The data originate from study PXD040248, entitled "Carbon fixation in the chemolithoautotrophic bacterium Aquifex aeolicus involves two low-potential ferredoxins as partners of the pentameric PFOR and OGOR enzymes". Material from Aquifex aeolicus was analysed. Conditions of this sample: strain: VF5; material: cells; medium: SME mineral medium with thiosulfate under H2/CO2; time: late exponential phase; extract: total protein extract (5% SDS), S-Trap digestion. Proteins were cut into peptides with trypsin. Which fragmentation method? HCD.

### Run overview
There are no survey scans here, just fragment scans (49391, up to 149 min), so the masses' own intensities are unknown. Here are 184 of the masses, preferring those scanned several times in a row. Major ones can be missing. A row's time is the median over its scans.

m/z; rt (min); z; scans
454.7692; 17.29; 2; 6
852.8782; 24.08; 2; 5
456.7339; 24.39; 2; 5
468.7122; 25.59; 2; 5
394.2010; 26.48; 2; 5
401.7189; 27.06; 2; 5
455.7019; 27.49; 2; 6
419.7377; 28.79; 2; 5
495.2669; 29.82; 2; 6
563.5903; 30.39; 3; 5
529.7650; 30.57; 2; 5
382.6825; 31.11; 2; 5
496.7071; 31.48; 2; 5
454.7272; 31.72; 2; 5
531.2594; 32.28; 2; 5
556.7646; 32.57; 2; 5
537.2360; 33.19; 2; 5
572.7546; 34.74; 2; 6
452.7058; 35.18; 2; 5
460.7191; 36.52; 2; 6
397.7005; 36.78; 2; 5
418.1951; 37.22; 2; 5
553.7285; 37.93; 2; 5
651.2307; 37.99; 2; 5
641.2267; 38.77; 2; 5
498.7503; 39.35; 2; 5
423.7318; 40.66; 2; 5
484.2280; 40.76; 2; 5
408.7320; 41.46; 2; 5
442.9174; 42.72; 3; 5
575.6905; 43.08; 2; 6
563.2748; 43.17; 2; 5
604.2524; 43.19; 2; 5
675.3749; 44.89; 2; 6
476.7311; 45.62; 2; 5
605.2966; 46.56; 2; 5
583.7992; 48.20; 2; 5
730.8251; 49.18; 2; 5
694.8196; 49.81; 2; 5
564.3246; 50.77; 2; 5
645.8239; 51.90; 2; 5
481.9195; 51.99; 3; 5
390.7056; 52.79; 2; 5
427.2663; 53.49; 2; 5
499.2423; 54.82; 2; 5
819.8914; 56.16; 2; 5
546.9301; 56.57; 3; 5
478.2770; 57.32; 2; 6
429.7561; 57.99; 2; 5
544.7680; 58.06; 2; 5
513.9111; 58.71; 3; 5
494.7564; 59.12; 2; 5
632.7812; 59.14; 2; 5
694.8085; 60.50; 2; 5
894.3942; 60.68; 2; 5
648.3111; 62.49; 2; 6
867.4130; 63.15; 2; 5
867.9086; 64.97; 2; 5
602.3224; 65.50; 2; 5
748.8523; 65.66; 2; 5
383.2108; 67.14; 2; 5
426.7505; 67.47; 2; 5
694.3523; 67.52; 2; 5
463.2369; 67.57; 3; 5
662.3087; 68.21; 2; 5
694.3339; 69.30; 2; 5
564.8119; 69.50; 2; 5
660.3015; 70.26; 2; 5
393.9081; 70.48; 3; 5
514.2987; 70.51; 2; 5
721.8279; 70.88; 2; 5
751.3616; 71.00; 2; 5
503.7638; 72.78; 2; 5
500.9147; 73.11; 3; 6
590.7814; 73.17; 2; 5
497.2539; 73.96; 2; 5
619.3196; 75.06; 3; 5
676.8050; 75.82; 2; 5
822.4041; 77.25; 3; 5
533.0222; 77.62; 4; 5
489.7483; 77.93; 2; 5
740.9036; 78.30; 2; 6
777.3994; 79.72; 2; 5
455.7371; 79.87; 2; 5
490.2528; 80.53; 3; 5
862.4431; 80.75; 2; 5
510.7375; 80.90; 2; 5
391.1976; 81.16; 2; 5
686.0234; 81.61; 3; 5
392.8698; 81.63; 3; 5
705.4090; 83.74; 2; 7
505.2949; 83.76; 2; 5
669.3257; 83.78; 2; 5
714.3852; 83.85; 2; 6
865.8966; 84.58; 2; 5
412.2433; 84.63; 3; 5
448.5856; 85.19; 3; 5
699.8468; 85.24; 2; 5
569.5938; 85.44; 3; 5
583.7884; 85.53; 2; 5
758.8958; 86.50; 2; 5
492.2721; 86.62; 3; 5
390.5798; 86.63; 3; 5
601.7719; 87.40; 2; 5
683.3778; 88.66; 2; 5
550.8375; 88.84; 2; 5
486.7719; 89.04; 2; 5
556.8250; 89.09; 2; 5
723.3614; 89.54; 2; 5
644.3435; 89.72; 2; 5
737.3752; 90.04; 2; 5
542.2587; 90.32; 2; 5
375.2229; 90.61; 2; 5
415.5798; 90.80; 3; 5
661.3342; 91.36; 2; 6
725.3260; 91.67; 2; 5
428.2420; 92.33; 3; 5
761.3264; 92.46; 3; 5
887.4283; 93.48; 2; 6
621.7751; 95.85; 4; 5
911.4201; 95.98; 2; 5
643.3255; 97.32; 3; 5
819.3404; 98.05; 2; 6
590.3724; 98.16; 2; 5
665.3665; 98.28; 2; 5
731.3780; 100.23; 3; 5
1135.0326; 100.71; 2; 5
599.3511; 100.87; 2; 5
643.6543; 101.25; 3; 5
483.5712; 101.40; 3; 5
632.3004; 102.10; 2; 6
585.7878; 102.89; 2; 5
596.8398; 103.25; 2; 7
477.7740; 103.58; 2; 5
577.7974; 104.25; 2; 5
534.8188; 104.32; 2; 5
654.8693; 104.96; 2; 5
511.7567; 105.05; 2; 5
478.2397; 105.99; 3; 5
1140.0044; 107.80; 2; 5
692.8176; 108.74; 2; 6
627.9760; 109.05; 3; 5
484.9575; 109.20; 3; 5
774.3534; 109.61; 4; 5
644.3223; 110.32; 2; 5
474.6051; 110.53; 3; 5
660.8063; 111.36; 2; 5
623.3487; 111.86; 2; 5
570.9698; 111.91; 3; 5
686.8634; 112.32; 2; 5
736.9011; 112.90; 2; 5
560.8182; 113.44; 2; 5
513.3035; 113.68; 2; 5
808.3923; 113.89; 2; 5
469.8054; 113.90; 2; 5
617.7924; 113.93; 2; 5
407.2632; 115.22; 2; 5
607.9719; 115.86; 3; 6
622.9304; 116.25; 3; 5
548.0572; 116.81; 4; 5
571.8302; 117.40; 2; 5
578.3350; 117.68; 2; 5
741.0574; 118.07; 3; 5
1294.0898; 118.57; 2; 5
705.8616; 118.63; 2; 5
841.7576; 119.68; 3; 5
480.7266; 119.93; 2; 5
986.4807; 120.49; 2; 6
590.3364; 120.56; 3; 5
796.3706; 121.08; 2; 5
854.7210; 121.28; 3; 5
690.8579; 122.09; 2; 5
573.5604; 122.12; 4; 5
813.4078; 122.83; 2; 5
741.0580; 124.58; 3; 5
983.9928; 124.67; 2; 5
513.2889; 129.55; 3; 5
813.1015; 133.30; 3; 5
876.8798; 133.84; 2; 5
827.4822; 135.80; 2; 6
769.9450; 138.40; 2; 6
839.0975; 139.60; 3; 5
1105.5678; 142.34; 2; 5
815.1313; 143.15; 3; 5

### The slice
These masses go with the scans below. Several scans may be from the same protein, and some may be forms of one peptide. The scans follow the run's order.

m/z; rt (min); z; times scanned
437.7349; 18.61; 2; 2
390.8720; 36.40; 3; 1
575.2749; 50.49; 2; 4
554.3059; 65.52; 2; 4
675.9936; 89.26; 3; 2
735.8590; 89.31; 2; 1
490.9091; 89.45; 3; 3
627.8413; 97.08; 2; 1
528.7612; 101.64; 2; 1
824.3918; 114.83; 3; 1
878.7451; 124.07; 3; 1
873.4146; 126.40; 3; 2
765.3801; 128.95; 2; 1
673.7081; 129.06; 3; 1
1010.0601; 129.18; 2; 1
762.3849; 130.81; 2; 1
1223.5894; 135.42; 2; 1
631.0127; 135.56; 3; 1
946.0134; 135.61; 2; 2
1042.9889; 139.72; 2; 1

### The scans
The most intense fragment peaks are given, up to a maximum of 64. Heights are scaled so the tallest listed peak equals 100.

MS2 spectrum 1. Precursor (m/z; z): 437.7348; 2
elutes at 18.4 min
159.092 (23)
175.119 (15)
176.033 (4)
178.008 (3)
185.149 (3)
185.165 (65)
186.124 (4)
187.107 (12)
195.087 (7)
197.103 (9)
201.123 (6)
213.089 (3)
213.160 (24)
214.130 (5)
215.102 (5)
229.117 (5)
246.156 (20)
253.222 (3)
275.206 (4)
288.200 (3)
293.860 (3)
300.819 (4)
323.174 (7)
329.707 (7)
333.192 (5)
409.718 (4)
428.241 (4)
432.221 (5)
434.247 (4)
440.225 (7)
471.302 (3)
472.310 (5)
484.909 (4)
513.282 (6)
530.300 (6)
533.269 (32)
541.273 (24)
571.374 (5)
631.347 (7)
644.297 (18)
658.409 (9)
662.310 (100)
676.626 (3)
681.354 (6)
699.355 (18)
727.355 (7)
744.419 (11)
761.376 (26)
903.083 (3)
Assignments: 175.119: y1, 246.156: y2, 432.221: y4, 533.269: y5, 662.310: y6, 761.376: y7, 213.160: b2, 644.297: y6-H2O, 185.165: a2, 201.123: internal-VE-CO, 229.117: internal-VE
Potential peptides:
1) IVETGEAR (99%)

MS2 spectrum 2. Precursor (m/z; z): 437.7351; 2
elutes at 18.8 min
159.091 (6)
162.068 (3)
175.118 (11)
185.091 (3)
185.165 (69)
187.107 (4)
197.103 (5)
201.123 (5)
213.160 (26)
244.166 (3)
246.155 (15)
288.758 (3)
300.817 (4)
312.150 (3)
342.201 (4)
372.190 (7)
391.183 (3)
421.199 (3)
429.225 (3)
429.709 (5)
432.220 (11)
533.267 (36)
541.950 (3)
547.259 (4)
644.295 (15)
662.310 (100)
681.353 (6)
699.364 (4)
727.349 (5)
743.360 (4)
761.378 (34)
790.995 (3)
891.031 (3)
The same precursor as scan 1 and at about the same time. The peaks in common include scan 1's b2, y1, y2, y4, y5, y6 and y7.
Assignments: 175.118: y1, 246.155: y2, 432.220: y4, 533.267: y5, 662.310: y6, 761.378: y7, 213.160: b2, 342.201: b3, 644.295: y6-H2O, 372.190: y7-H2O^2+, 185.165: a2, 429.225: precursor-NH3^2+
Potential peptides:
1) IVETGEAR (99%)

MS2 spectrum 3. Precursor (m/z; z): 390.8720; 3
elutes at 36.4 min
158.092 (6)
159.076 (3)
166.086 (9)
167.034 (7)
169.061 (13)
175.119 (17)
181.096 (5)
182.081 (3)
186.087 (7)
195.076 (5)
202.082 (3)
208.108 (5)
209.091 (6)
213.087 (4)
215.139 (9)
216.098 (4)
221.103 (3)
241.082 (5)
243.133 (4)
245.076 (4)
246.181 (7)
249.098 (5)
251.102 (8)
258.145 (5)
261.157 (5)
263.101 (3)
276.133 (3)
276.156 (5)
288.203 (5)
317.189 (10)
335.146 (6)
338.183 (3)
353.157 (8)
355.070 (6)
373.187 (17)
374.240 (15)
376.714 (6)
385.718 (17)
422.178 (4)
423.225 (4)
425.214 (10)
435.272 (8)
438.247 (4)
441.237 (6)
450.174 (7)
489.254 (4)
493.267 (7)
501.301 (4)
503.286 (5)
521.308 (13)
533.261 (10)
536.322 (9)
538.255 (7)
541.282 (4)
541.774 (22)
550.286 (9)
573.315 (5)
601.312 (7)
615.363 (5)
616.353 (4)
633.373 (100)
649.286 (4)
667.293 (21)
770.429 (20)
Assignments: 175.119: y1, 288.203: y2, 435.272: y3, 536.322: y4, 633.373: y5, 317.189: y5^2+, 770.429: y6, 385.718: y6^2+, 493.267: y8^2+, 550.286: y9^2+, 186.087: b2, 615.363: y5-H2O, 376.714: y6-H2O^2+, 441.237: y7-NH3^2+, 541.282: y9-H2O^2+, 541.774: y9-NH3^2+, 169.061: b2-NH3, 158.092: a2, 202.082: internal-NS, 216.098: internal-SQ, 335.146: internal-SQH-H2O, 353.157: internal-SQH
Potential peptides:
1) ANSQHPTFIR (99%)

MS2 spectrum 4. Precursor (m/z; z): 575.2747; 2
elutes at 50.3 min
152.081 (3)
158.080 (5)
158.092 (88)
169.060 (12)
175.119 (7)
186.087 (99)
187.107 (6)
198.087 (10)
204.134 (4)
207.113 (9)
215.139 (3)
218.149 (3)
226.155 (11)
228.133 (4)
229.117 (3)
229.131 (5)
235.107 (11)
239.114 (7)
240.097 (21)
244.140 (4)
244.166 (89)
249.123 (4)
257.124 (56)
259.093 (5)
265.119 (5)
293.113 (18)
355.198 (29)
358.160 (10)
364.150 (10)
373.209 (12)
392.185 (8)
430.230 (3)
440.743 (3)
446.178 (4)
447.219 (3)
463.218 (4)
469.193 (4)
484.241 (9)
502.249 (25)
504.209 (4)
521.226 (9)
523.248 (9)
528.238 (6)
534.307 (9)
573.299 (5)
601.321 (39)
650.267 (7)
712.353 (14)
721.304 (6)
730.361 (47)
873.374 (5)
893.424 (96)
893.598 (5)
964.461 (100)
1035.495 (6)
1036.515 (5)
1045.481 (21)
Assignments: 244.166: y2, 373.209: y3, 502.249: y4, 601.321: y5, 730.361: y6, 893.424: y7, 447.219: y7^2+, 964.461: y8, 1035.495: y9, 186.087: b2, 257.124: b3, 226.155: y2-H2O, 355.198: y3-H2O, 484.241: y4-H2O, 712.353: y6-H2O, 169.060: b2-NH3, 239.114: b3-H2O, 240.097: b3-NH3, 158.092: a2, 229.131: a3, 207.113: internal-AY-CO, 229.117: internal-EV, 235.107: internal-AY, 259.093: internal-EE, 265.119: internal-YE-CO, 293.113: internal-YE, 358.160: internal-EVE, 364.150: internal-AYE, 463.218: internal-AYEV, 521.226: internal-YEVE
Potential peptides:
1) NAAYEVEEPK (99%)

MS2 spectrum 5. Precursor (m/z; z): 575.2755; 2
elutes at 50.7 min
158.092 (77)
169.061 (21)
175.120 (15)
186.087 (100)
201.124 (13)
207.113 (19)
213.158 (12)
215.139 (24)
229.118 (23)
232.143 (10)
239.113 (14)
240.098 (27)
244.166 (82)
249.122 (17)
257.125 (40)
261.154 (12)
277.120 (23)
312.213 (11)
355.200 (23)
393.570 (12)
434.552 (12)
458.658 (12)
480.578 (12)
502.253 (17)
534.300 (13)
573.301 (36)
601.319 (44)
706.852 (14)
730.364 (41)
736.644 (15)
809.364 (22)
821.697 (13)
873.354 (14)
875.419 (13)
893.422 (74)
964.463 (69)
Same precursor as scan 4 and at about the same time. Recurring here: that scan's b2, b3, y2, y4, y5, y6, y7 and y8.
Assignments: 244.166: y2, 502.253: y4, 601.319: y5, 730.364: y6, 893.422: y7, 964.463: y8, 186.087: b2, 257.125: b3, 355.200: y3-H2O, 875.419: y7-H2O, 169.061: b2-NH3, 239.113: b3-H2O, 240.098: b3-NH3, 158.092: a2, 201.124: internal-EV-CO, 229.118: internal-EV
Potential peptides:
1) NAAYEVEEPK (99%)

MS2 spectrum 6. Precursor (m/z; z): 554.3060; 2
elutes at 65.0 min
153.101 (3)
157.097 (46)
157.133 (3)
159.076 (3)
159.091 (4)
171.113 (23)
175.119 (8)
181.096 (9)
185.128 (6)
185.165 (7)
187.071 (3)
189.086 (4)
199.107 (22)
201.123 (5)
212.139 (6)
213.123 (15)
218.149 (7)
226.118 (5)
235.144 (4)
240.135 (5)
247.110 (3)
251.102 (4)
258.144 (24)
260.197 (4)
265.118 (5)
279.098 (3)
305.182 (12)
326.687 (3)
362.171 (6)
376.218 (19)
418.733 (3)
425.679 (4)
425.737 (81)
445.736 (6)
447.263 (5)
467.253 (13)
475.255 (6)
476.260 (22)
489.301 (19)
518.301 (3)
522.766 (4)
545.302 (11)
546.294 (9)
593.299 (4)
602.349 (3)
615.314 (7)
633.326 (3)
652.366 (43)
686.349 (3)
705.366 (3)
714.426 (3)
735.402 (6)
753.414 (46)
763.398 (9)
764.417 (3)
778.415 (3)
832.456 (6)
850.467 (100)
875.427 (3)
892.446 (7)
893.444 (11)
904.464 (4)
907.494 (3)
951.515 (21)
Assignments: 218.149: y2, 305.182: y3, 376.218: y4, 489.301: y5, 652.366: y6, 326.687: y6^2+, 753.414: y7, 850.467: y8, 425.737: y8^2+, 951.515: y9, 476.260: y9^2+, 157.097: b2, 258.144: b3, 201.123: y2-NH3, 735.402: y7-H2O, 832.456: y8-H2O, 467.253: y9-H2O^2+, 240.135: b3-H2O, 545.302: precursor-H2O^2+, 157.133: internal-LA-CO, 159.076: internal-AS, 171.113: internal-TP-CO, 181.096: internal-TP-H2O, 185.128: internal-LA, 199.107: internal-TP, 247.110: internal-TY-H2O, 265.118: internal-TY, 362.171: internal-PTY, 475.255: internal-PTYL, 546.294: internal-PTYLA, 633.326: internal-PTYLAS
Potential peptides:
1) GVTPTYLASAK (99%)

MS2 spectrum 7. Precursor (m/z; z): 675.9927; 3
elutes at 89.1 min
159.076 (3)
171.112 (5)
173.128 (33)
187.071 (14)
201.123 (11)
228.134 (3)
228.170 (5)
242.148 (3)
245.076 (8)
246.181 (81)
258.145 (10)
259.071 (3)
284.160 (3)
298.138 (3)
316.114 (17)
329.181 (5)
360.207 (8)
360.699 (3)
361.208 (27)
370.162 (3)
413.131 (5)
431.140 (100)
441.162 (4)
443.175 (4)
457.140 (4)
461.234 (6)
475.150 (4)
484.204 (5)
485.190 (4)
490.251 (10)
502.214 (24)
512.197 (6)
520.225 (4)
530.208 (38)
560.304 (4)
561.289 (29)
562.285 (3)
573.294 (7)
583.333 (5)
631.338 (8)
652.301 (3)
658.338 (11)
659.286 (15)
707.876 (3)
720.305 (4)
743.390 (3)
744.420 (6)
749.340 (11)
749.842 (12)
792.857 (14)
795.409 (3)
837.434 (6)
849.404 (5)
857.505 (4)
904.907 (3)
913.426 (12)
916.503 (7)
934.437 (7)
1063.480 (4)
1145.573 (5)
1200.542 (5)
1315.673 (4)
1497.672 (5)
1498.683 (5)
Assignments: 520.225: y4, 720.305: y6, 934.437: y8, 1063.480: y9, 1200.542: y10, 1497.672: y13, 749.340: y13^2+, 792.857: y14^2+, 849.404: y15^2+, 913.426: y17^2+, 201.123: b2, 258.145: b3, 329.181: b4, 502.214: y4-H2O, 904.907: y17-NH3^2+, 173.128: a2, 749.842: y13^2+ isotope, 1498.683: y13 isotope
Potential peptides:
1) SLGALSPEAHETIAEAC[Carbamidomethyl]NR (99%)

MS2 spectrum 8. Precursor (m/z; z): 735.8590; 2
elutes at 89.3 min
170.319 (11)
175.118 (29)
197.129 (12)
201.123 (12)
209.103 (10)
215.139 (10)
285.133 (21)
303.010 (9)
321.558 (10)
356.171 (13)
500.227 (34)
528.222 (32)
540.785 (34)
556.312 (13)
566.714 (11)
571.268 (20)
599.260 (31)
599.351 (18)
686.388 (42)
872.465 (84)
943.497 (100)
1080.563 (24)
Assignments: 175.118: y1, 599.351: y5, 686.388: y6, 872.465: y7, 943.497: y8, 1080.563: y9, 540.785: y9^2+, 528.222: b5, 599.260: b6, 500.227: a5, 571.268: a6, 209.103: internal-HA, 285.133: internal-FH, 356.171: internal-FHA
Potential peptides:
1) GGEFHAWSPEVVR (99%)

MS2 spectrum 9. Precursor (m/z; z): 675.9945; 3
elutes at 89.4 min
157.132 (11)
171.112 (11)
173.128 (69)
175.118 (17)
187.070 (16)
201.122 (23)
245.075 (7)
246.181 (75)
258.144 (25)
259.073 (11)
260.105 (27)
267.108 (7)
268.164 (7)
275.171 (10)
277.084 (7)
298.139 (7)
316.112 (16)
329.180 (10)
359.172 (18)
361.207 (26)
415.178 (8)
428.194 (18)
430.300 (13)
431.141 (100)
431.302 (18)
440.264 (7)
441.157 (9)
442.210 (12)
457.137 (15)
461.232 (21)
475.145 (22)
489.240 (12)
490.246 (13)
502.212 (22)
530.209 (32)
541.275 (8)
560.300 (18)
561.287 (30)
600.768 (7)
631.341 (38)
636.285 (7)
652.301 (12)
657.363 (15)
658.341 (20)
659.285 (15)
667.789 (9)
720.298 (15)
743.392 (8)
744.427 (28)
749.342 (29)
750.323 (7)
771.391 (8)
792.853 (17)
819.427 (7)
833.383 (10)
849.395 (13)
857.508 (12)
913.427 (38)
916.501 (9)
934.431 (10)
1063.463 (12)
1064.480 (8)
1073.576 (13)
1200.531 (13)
Same precursor as scan 7 and at about the same time. Recurring here: scan 7's y6, y8, y9, y10, y13^2+, y14^2+, y15^2+ and y17^2+.
Assignments: 175.118: y1, 720.298: y6, 833.383: y7, 934.431: y8, 1063.463: y9, 1200.531: y10, 600.768: y10^2+, 636.285: y11^2+, 749.342: y13^2+, 792.853: y14^2+, 849.395: y15^2+, 913.427: y17^2+, 201.122: b2, 258.144: b3, 329.180: b4, 502.212: y4-H2O, 173.128: a2, 298.139: internal-PEA
Potential peptides:
1) SLGALSPEAHETIAEAC[Carbamidomethyl]NR (99%)

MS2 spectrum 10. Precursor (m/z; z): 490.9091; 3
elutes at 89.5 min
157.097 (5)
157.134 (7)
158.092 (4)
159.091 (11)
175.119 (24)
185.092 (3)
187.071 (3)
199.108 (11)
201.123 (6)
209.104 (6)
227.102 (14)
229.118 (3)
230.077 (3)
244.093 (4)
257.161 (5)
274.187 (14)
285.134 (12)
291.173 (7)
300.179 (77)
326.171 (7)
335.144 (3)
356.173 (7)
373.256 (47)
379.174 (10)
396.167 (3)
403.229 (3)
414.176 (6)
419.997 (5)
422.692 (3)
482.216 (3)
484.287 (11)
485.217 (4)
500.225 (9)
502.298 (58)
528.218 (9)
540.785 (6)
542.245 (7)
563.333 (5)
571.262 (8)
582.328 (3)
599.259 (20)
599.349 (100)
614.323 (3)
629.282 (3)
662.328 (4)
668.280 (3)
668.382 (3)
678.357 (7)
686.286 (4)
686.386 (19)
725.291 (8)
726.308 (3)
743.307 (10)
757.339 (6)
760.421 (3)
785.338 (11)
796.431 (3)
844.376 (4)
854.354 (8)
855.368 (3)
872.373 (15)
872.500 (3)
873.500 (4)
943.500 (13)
The same neutral mass as scan 8, at another charge and at about the same time. Shared peaks include scan 8's b5, b6, y1, y5, y6, y8 and y9^2+.
Assignments: 175.119: y1, 274.187: y2, 373.256: y3, 502.298: y4, 599.349: y5, 300.179: y5^2+, 686.386: y6, 943.500: y8, 540.785: y9^2+, 614.323: y10^2+, 244.093: b3, 528.218: b5, 599.259: b6, 785.338: b7, 872.373: b8, 485.217: b9^2+, 158.092: y1-NH3, 257.161: y2-NH3, 484.287: y4-H2O, 582.328: y5-NH3, 291.173: y5-H2O^2+, 854.354: b8-H2O, 500.225: a5, 571.262: a6, 757.339: a7, 844.376: a8, 157.097: internal-SP-CO, 185.092: internal-SP, 187.071: internal-GE, 199.108: internal-PE-CO, 201.123: internal-EV-CO, 209.104: internal-HA, 227.102: internal-PE, 229.118: internal-EV, 285.134: internal-FH, 326.171: internal-PEV, 356.173: internal-FHA, 396.167: internal-EFH-H2O, 414.176: internal-EFH, 482.216: internal-HAWS, 159.091: immonium W
Potential peptides:
1) GGEFHAWSPEVVR (99%)

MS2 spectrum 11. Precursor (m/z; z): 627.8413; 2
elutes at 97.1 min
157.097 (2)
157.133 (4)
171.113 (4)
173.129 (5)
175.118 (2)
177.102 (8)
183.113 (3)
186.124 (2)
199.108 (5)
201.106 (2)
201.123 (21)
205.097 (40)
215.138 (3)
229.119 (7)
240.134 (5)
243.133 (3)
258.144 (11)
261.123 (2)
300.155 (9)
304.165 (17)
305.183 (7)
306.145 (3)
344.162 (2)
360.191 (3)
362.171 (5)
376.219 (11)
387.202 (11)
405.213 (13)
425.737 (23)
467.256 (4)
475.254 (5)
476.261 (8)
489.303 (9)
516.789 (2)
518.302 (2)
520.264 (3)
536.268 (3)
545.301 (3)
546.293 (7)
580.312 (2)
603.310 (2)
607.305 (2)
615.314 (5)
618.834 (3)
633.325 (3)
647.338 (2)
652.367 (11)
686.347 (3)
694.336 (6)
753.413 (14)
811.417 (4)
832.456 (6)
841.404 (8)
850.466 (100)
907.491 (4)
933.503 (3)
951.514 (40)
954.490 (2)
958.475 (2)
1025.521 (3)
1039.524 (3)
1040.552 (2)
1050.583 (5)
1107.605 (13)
Compared with scan 6, the neutral mass is about 147.07 Da heavier. Recurring here: that scan's y4, y5, y6, y7, y8, y8^2+, y9 and y9^2+. Moved by the same mass: that scan's b2 to 304.165 (b3 here), b3 to 405.213 (b4 here).
Assignments: 305.183: y3, 376.219: y4, 489.303: y5, 652.367: y6, 753.413: y7, 850.466: y8, 425.737: y8^2+, 951.514: y9, 476.261: y9^2+, 1050.583: y10, 1107.605: y11, 205.097: b2, 304.165: b3, 405.213: b4, 603.310: b6, 201.123: y2-NH3, 832.456: y8-H2O, 933.503: y9-H2O, 467.256: y9-H2O^2+, 516.789: y10-H2O^2+, 545.301: y11-H2O^2+, 387.202: b4-H2O, 177.102: a2, 618.834: precursor-H2O^2+, 157.097: internal-GV, 171.113: internal-TP-CO, 199.108: internal-TP, 240.134: internal-GVT-H2O, 258.144: internal-GVT, 300.155: internal-TPT, 344.162: internal-PTY-H2O, 362.171: internal-PTY, 475.254: internal-PTYL, 546.293: internal-PTYLA, 633.325: internal-PTYLAS
Potential peptides:
1) FGVTPTYLASAK (99%)

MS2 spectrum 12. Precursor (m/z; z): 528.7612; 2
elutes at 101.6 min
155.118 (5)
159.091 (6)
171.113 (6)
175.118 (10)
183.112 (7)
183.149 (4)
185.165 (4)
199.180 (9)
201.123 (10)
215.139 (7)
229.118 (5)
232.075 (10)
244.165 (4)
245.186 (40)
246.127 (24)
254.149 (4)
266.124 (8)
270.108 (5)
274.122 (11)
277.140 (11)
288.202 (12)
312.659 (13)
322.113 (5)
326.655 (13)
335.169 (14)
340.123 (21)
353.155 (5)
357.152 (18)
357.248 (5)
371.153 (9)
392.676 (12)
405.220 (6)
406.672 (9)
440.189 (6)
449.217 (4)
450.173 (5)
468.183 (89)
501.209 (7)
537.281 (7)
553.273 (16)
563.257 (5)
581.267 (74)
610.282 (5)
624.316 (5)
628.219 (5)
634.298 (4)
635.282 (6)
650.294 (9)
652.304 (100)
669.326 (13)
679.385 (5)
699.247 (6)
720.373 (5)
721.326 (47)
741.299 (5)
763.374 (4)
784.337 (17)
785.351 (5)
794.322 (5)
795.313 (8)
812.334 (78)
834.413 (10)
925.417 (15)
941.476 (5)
Assignments: 245.186: y2, 405.220: y3, 941.476: y8, 340.123: b3, 468.183: b4, 581.267: b5, 652.304: b6, 326.655: b6^2+, 812.334: b7, 406.672: b7^2+, 925.417: b8, 322.113: b3-H2O, 450.173: b4-H2O, 563.257: b5-H2O, 634.298: b6-H2O, 635.282: b6-NH3, 794.322: b7-H2O, 795.313: b7-NH3, 440.189: a4, 553.273: a5, 784.337: a7, 232.075: internal-AC[Carbamidomethyl], 246.127: internal-C[Carbamidomethyl]L-CO, 266.124: internal-HQ, 274.122: internal-C[Carbamidomethyl]L, 353.155: internal-SHQ
Potential peptides:
1) DSHQIAC[Carbamidomethyl]LI (99%)

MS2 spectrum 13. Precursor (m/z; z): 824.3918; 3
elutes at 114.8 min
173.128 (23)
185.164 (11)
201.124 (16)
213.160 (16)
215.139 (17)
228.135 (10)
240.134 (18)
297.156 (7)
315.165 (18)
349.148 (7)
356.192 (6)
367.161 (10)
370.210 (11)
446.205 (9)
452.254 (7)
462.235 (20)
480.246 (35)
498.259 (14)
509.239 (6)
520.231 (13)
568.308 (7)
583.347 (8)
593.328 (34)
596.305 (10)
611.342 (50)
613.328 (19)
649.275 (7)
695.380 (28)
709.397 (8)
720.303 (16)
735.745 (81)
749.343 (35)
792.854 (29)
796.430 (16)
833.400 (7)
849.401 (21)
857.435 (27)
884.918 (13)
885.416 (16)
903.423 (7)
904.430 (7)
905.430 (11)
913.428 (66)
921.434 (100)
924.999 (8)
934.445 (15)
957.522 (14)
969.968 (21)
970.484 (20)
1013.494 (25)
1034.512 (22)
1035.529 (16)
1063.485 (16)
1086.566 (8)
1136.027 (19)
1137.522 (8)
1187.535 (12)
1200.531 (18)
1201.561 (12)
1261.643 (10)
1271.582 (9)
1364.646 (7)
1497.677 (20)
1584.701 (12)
Relative to scan 9, this peptide measures about 445.19 Da heavier. The peaks in common include scan 9's y7, y8, y9, y10, y13^2+, y14^2+, y15^2+ and y17^2+.
Assignments: 520.231: y4, 649.275: y5, 720.303: y6, 833.400: y7, 934.445: y8, 1063.485: y9, 1200.531: y10, 1271.582: y11, 1497.677: y13, 749.343: y13^2+, 1584.701: y14, 792.854: y14^2+, 849.401: y15^2+, 884.918: y16^2+, 913.428: y17^2+, 969.968: y18^2+, 1013.494: y19^2+, 1136.027: y22^2+, 201.124: b2, 315.165: b4, 446.205: b5, 904.430: y17-H2O^2+, 240.134: b3-H2O, 297.156: b4-H2O, 173.128: a2, 885.416: y16^2+ isotope
Potential peptides:
1) VTGGMSLGALSPEAHETIAEAC[Carbamidomethyl]NR (99%)

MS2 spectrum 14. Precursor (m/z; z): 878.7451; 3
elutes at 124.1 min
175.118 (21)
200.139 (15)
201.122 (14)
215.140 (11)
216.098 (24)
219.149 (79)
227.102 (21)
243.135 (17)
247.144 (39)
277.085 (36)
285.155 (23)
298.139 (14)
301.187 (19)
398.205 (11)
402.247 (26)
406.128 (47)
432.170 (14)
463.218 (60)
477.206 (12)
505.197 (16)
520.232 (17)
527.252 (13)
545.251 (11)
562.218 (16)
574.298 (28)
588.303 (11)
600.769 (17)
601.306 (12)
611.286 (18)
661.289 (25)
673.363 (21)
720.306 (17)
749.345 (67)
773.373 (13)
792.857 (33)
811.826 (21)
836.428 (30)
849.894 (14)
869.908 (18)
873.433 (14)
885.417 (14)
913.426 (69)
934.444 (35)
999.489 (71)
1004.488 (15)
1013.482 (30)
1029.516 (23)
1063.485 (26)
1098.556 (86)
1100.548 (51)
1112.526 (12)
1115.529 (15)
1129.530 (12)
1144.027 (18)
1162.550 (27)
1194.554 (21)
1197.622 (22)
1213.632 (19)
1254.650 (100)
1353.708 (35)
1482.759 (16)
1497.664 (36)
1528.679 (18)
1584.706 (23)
Against scan 13, this peptide measures about 163.06 Da heavier. Recurring here: that scan's y8, y9, y13, y13^2+, y14, y14^2+, y17^2+ and y19^2+.
Assignments: 175.118: y1, 520.232: y4, 720.306: y6, 934.444: y8, 1063.485: y9, 600.769: y10^2+, 1497.664: y13, 749.345: y13^2+, 1584.706: y14, 792.857: y14^2+, 913.426: y17^2+, 1013.482: y19^2+, 1115.529: y21^2+, 1144.027: y22^2+, 1194.554: y23^2+, 247.144: b2, 432.170: y3-NH3, 1004.488: y19-H2O^2+, 1162.550: y23-CH4SO^2+, 219.149: a2, 216.098: internal-TGG, 298.139: internal-PEA
Potential peptides:
1) FVTGGM[Oxidation]SLGALSPEAHETIAEAC[Carbamidomethyl]NR (99%)

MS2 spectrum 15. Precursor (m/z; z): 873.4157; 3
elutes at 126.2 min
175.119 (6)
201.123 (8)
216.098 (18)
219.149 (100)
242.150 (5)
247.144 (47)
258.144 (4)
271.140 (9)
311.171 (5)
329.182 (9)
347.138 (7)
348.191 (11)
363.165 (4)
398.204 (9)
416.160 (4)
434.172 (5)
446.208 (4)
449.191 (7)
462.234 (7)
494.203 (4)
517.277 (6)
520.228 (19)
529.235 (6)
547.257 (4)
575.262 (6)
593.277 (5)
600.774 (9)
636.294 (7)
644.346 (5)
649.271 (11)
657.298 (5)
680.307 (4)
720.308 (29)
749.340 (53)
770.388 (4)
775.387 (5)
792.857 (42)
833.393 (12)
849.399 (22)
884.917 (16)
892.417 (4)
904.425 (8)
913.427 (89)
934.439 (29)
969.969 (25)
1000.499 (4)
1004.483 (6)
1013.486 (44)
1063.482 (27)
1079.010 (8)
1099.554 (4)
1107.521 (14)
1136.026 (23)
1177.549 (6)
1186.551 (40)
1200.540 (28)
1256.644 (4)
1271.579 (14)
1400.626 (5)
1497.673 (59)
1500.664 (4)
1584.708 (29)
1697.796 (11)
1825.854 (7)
Relative to scan 14, this peptide measures about 15.99 Da lighter. The peaks in common include scan 14's y9, y10^2+, y13, y13^2+, y14, y14^2+, y17^2+ and y19^2+. Shifted by that mass, divided by the ion's charge: that scan's y21^2+ to 1107.521, y22^2+ to 1136.026, y23^2+ to 1186.551.
Assignments: 175.119: y1, 449.191: y3, 520.228: y4, 649.271: y5, 720.308: y6, 833.393: y7, 934.439: y8, 1063.482: y9, 1200.540: y10, 600.774: y10^2+, 1271.579: y11, 636.294: y11^2+, 1400.626: y12, 1497.673: y13, 749.340: y13^2+, 1584.708: y14, 792.857: y14^2+, 1697.796: y15, 849.399: y15^2+, 884.917: y16^2+, 1825.854: y17, 913.427: y17^2+, 969.969: y18^2+, 1013.486: y19^2+, 1079.010: y20^2+, 1107.521: y21^2+, 1136.026: y22^2+, 1186.551: y23^2+, 247.144: b2, 348.191: b3, 462.234: b5, 593.277: b6, 680.307: b7, 904.425: y17-H2O^2+, 1004.483: y19-H2O^2+, 1177.549: y23-H2O^2+, 575.262: b6-H2O, 775.387: b8-H2O, 219.149: a2, 201.123: internal-VT, 216.098: internal-TGG, 242.150: internal-LGA, 258.144: internal-VTG, 329.182: internal-SLGA, 347.138: internal-TGGM
Potential peptides:
1) FVTGGMSLGALSPEAHETIAEAC[Carbamidomethyl]NR (99%)

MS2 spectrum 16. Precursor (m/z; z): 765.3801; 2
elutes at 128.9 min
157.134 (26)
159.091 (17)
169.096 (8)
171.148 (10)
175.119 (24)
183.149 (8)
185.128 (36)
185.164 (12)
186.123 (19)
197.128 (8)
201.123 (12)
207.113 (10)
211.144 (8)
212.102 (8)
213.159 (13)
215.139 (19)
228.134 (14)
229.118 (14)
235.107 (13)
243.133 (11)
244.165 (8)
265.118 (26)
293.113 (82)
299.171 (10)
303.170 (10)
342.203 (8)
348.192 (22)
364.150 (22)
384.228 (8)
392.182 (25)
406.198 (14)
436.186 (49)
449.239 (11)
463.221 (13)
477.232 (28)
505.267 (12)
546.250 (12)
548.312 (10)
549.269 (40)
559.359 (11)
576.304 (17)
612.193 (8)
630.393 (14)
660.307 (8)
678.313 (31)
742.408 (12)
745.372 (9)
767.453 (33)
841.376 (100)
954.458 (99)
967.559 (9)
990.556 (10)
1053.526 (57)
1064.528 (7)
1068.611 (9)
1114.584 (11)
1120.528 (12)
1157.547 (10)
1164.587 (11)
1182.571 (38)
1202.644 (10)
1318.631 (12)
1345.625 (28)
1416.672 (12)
Assignments: 436.186: y3, 549.269: y4, 678.313: y5, 841.376: y6, 954.458: y7, 1053.526: y8, 1182.571: y9, 1345.625: y10, 1416.672: y11, 185.128: b2, 348.192: b3, 477.232: b4, 576.304: b5, 660.307: y5-H2O, 157.134: a2, 449.239: a4, 185.164: internal-VI-CO, 201.123: internal-EV-CO, 207.113: internal-AY-CO, 213.159: internal-VI, 215.139: internal-EL-CO, 229.118: internal-EV, 235.107: internal-AY, 243.133: internal-EL, 265.118: internal-YE-CO, 293.113: internal-YE, 342.203: internal-EVI, 364.150: internal-AYE, 392.182: internal-YEV, 406.198: internal-IYE, 463.221: internal-AYEV, 505.267: internal-YEVI
Potential peptides:
1) LAYEVIYELC[Carbamidomethyl]EK (99%)

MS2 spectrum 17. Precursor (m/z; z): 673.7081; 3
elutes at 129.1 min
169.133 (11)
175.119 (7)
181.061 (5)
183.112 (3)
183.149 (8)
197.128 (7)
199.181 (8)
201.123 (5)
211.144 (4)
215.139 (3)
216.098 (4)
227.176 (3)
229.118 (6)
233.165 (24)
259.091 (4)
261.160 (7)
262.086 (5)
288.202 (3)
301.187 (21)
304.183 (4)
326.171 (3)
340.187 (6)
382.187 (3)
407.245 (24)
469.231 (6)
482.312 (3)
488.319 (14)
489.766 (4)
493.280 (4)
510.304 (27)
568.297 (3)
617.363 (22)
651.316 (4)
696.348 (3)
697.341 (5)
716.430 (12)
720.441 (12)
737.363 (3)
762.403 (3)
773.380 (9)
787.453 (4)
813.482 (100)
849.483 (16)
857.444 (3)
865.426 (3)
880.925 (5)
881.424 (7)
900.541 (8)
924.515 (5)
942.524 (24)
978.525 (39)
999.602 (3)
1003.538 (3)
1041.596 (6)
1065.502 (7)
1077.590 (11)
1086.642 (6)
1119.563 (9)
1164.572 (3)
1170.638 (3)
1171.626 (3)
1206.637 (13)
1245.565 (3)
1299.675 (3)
Assignments: 175.119: y1, 288.202: y2, 488.319: y4, 617.363: y5, 716.430: y6, 813.482: y7, 407.245: y7^2+, 942.524: y8, 1041.596: y9, 1170.638: y10, 1299.675: y11, 510.304: b5, 304.183: b6^2+, 720.441: b7, 849.483: b8, 978.525: b9, 489.766: b9^2+, 1077.590: b10, 1206.637: b11, 924.515: y8-H2O, 493.280: b5-NH3, 482.312: a5, 169.133: internal-PV-CO, 183.112: internal-SI-H2O, 183.149: internal-PI-CO, 197.128: internal-PV, 199.181: internal-IL-CO, 201.123: internal-SI, 211.144: internal-PI, 227.176: internal-IL, 229.118: internal-EV, 259.091: internal-EE, 326.171: internal-VEP, 340.187: internal-PIE, 469.231: internal-PIEE, 568.297: internal-PIEEV, 697.341: internal-PIEEVE
Potential peptides:
1) KGNPIPIEEVEPVESILR (99%)
Probable second peptide in the scan: FLSQPFHVAEQFTGMPGK (3+, m/z 674.34): 261.160: b2, 301.187: y3, 737.363: y7, 865.426: y8, 1065.502: y10, 1164.572: y11

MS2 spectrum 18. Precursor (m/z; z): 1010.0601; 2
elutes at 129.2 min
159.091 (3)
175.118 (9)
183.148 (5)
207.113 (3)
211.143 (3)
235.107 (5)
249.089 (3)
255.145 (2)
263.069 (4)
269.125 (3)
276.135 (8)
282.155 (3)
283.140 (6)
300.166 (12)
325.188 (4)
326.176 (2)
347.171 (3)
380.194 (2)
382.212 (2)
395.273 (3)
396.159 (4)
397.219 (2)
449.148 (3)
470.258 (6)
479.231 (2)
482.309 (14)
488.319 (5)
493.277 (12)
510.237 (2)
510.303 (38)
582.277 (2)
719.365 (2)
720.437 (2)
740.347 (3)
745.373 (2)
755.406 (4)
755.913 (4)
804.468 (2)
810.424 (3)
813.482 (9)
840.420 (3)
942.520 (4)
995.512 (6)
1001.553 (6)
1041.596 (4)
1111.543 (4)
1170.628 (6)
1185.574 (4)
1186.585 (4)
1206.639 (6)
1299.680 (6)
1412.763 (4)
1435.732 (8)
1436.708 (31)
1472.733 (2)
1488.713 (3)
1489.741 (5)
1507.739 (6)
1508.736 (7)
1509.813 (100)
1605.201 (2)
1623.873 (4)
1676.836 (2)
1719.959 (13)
The same neutral mass as scan 17, at another charge and at about the same time. Recurring here: that scan's b11, y1, y4, y7, y8, y9, y10 and y11.
Assignments: 175.118: y1, 488.319: y4, 813.482: y7, 942.520: y8, 1041.596: y9, 1170.628: y10, 1299.680: y11, 1412.763: y12, 1509.813: y13, 755.406: y13^2+, 1719.959: y15, 300.166: b3, 397.219: b4, 510.303: b5, 720.437: b7, 1206.639: b11, 282.155: b3-H2O, 283.140: b3-NH3, 380.194: b4-NH3, 493.277: b5-NH3, 482.309: a5, 1001.553: precursor-NH3^2+, 183.148: internal-PI-CO, 211.143: internal-PI, 269.125: internal-GNP, 325.188: internal-NPI, 755.913: y13^2+ isotope
Potential peptides:
1) KGNPIPIEEVEPVESILR (99%)

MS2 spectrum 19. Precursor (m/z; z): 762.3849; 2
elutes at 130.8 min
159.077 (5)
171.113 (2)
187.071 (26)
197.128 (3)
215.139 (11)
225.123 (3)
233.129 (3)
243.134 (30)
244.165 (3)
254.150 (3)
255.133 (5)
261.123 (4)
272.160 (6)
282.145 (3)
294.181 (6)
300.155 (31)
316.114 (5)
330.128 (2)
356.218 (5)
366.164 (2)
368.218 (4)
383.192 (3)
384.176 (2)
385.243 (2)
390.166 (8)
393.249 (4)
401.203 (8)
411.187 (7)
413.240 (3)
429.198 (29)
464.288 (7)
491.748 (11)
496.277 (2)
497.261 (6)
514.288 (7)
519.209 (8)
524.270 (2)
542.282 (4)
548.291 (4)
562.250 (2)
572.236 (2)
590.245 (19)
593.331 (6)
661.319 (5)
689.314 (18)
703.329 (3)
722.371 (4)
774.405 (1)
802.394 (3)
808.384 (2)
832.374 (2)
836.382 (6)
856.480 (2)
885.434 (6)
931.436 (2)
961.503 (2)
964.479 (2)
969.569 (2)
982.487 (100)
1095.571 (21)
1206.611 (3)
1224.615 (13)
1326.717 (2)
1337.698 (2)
Assignments: 294.181: y2, 393.249: y3, 464.288: y4, 593.331: y5, 722.371: y6, 885.434: y7, 982.487: y8, 491.748: y8^2+, 1095.571: y9, 548.291: y9^2+, 1224.615: y10, 1337.698: y11, 187.071: b2, 300.155: b3, 429.198: b4, 542.282: b5, 802.394: b7, 931.436: b8, 964.479: y8-H2O, 1206.611: y10-H2O, 282.145: b3-H2O, 411.187: b4-H2O, 524.270: b5-H2O, 159.077: a2, 272.160: a3, 401.203: a4, 514.288: a5, 774.405: a7, 171.113: internal-AV, 215.139: internal-EI-CO, 225.123: internal-EI-H2O, 233.129: internal-PY-CO, 243.134: internal-EI, 261.123: internal-PY, 330.128: internal-EEA, 356.218: internal-IEL, 390.166: internal-PYE, 519.209: internal-PYEE, 590.245: internal-PYEEA, 689.314: internal-PYEEAV
Potential peptides:
1) GEIELPYEEAVFK (99%)

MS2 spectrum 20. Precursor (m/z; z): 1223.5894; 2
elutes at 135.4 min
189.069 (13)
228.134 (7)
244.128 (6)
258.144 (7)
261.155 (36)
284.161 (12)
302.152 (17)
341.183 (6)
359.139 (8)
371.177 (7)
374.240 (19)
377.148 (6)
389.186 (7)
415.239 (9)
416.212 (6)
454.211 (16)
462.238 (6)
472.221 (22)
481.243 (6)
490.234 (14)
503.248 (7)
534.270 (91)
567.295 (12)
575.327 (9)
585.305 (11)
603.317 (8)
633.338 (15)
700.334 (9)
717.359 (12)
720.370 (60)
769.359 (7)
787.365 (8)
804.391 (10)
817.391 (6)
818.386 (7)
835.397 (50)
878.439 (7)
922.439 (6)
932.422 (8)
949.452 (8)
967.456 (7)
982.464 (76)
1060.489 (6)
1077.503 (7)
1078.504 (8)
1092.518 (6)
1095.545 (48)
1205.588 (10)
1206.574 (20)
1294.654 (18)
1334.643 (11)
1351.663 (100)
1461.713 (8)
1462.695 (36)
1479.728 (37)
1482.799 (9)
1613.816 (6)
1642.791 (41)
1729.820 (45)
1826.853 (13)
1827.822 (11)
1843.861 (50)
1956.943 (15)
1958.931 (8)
Assignments: 261.155: y2, 374.240: y3, 534.270: y4, 633.338: y5, 720.370: y6, 835.397: y7, 982.464: y8, 1095.545: y9, 1294.654: y11, 1351.663: y12, 1479.728: y13, 1642.791: y14, 1729.820: y15, 1843.861: y16, 922.439: y16^2+, 1956.943: y17, 189.069: b2, 302.152: b3, 389.186: b4, 490.234: b5, 603.317: b6, 717.359: b7, 804.391: b8, 967.456: b9, 244.128: y2-NH3, 817.391: y7-H2O, 1205.588: y10-H2O, 1206.574: y10-NH3, 1334.643: y12-NH3, 1461.713: y13-H2O, 1462.695: y13-NH3, 1826.853: y16-NH3, 371.177: b4-H2O, 472.221: b5-H2O, 585.305: b6-H2O, 700.334: b7-NH3, 787.365: b8-NH3, 949.452: b9-H2O, 1077.503: b10-H2O, 462.238: a5, 228.134: internal-LN, 258.144: internal-GIS, 416.212: internal-STLN, 1078.504: b10-H2O isotope
Potential peptides:
1) MGISTLNSYQGAQIFDSVC[Carbamidomethyl]LNK (98%)

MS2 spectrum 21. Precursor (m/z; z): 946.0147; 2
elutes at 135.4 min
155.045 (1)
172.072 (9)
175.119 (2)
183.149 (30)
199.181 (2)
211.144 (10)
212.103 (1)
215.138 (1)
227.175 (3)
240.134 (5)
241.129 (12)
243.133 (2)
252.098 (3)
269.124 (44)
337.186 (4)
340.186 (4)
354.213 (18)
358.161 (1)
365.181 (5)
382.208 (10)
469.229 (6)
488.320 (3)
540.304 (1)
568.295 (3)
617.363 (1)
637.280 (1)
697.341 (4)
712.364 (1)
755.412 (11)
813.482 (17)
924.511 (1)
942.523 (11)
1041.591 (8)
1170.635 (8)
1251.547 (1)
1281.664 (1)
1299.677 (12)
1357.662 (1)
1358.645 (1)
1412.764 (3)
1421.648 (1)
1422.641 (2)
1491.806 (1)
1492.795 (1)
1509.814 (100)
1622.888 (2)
Against scan 17, the neutral mass is about 128.09 Da lighter. The peaks in common include scan 17's y1, y4, y5, y7, y8, y9, y10 and y11. Shifted by that mass: that scan's b5 to 382.208 (b4 here).
Assignments: 175.119: y1, 488.320: y4, 617.363: y5, 813.482: y7, 942.523: y8, 1041.591: y9, 1170.635: y10, 1299.677: y11, 1412.764: y12, 1509.814: y13, 755.412: y13^2+, 1622.888: y14, 172.072: b2, 269.124: b3, 382.208: b4, 924.511: y8-H2O, 1281.664: y11-H2O, 1491.806: y13-H2O, 1492.795: y13-NH3, 155.045: b2-NH3, 252.098: b3-NH3, 365.181: b4-NH3, 241.129: a3, 354.213: a4, 183.149: internal-PI-CO, 199.181: internal-IL-CO, 211.144: internal-PI, 212.103: internal-NP, 215.138: internal-IE-CO, 227.175: internal-IL, 243.133: internal-IE, 340.186: internal-PIE, 358.161: internal-EEV, 469.229: internal-PIEE, 568.295: internal-PIEEV, 697.341: internal-PIEEVE
Potential peptides:
1) GNPIPIEEVEPVESILR (99%)

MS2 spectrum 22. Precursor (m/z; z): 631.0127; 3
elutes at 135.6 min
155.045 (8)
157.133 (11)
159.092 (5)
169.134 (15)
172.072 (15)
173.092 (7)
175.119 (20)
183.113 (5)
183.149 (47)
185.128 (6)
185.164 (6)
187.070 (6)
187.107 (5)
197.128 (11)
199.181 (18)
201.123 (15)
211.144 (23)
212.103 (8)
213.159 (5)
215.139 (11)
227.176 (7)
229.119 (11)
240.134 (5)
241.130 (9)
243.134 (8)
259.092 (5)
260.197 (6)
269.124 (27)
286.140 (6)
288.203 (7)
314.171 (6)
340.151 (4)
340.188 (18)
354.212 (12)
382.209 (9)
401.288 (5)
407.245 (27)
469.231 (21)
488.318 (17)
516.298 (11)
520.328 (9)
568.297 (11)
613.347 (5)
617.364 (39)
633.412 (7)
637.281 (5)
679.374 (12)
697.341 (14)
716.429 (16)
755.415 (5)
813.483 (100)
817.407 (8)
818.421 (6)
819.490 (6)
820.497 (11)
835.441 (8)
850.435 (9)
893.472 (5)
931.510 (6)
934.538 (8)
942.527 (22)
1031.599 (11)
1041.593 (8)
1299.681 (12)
Same neutral mass as scan 21, at another charge and at about the same time. Recurring here: that scan's y1, y4, y5, y7, y8, y9, y11 and y13^2+.
Assignments: 175.119: y1, 288.203: y2, 401.288: y3, 488.318: y4, 617.364: y5, 716.429: y6, 813.483: y7, 407.245: y7^2+, 942.527: y8, 1041.593: y9, 1299.681: y11, 755.415: y13^2+, 172.072: b2, 269.124: b3, 382.209: b4, 850.435: b8, 155.045: b2-NH3, 241.130: a3, 354.212: a4, 169.134: internal-PV-CO, 183.113: internal-SI-H2O, 183.149: internal-PI-CO, 197.128: internal-PV, 199.181: internal-IL-CO, 201.123: internal-SI, 211.144: internal-PI, 212.103: internal-NP, 215.139: internal-IE-CO, 227.176: internal-IL, 229.119: internal-EV, 243.134: internal-IE, 259.092: internal-EE, 340.188: internal-PIE, 469.231: internal-PIEE, 568.297: internal-PIEEV, 697.341: internal-PIEEVE
Potential peptides:
1) GNPIPIEEVEPVESILR (99%)

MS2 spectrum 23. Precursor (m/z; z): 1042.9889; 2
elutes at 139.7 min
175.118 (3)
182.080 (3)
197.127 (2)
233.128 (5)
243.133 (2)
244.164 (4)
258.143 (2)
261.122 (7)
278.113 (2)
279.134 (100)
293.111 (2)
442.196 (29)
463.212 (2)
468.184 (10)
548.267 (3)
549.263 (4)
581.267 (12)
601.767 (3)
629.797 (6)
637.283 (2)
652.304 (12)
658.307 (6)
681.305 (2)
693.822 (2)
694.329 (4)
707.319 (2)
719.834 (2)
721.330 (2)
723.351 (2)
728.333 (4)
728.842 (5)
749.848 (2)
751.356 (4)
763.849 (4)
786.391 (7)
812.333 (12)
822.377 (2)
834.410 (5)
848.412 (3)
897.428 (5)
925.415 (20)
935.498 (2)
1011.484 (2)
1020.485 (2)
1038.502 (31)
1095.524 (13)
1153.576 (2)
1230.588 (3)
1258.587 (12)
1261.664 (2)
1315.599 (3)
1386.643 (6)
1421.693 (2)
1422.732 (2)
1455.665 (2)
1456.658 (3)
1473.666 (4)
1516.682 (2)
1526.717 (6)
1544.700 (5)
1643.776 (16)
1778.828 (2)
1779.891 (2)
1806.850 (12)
Compared with scan 12, this peptide measures about 1028.46 Da heavier. The peaks in common include that scan's b4, b5, b6, b7 and b8.
Assignments: 182.080: y1, 279.134: y2, 442.196: y3, 468.184: b4, 581.267: b5, 652.304: b6, 812.333: b7, 925.415: b8, 1038.502: b9, 1095.524: b10, 548.267: b10^2+, 1258.587: b11, 629.797: b11^2+, 1315.599: b12, 658.307: b12^2+, 1386.643: b13, 693.822: b13^2+, 1473.666: b14, 1544.700: b15, 1643.776: b16, 1806.850: b17, 261.122: y2-H2O, 1020.485: b9-H2O, 1455.665: b14-H2O, 1456.658: b14-NH3, 728.333: b14-H2O^2+, 763.849: b15-H2O^2+, 897.428: a8, 1230.588: a11, 258.143: internal-SAV, 278.113: internal-GYG
Potential peptides:
1) DSHQIAC[Carbamidomethyl]LIGYGASAVYPY (99%)

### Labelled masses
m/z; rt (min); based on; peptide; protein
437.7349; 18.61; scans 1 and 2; IVETGEAR; gltB
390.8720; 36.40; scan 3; ANSQHPTFIR; gltB
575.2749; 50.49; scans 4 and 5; NAAYEVEEPK; gltB
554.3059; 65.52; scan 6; GVTPTYLASAK; gltB
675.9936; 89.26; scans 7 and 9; SLGALSPEAHETIAEAC[Carbamidomethyl]NR; gltB
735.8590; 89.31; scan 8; GGEFHAWSPEVVR; gltB
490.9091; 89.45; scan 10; GGEFHAWSPEVVR; gltB
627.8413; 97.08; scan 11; FGVTPTYLASAK; gltB
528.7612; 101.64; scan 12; DSHQIAC[Carbamidomethyl]LI; gltB
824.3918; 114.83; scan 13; VTGGMSLGALSPEAHETIAEAC[Carbamidomethyl]NR; gltB
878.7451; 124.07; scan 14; FVTGGM[Oxidation]SLGALSPEAHETIAEAC[Carbamidomethyl]NR; gltB
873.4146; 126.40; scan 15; FVTGGMSLGALSPEAHETIAEAC[Carbamidomethyl]NR; gltB
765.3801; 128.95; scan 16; LAYEVIYELC[Carbamidomethyl]EK; gltB
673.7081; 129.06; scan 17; KGNPIPIEEVEPVESILR; gltB
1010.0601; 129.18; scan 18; KGNPIPIEEVEPVESILR; gltB
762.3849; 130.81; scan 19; GEIELPYEEAVFK; gltB
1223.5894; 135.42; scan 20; MGISTLNSYQGAQIFDSVC[Carbamidomethyl]LNK; gltB
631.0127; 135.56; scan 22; GNPIPIEEVEPVESILR; gltB
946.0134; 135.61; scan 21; GNPIPIEEVEPVESILR; gltB
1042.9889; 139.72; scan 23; DSHQIAC[Carbamidomethyl]LIGYGASAVYPY; gltB

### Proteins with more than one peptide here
- Scans 1, 2, 3, 4, 5, 6, 7, 8, 9, 10, 11, 12, 13, 14, 15, 16, 17, 18, 19, 20, 21, 22 and 23: 16 peptides of Glutamate synthase [NADPH] large chain (gltB, O67512). These scans cover residues 665-716, 732-753, 784-793, 805-817, 838-847, 854-871, 873-897 and 930-941 of its 1493 residues.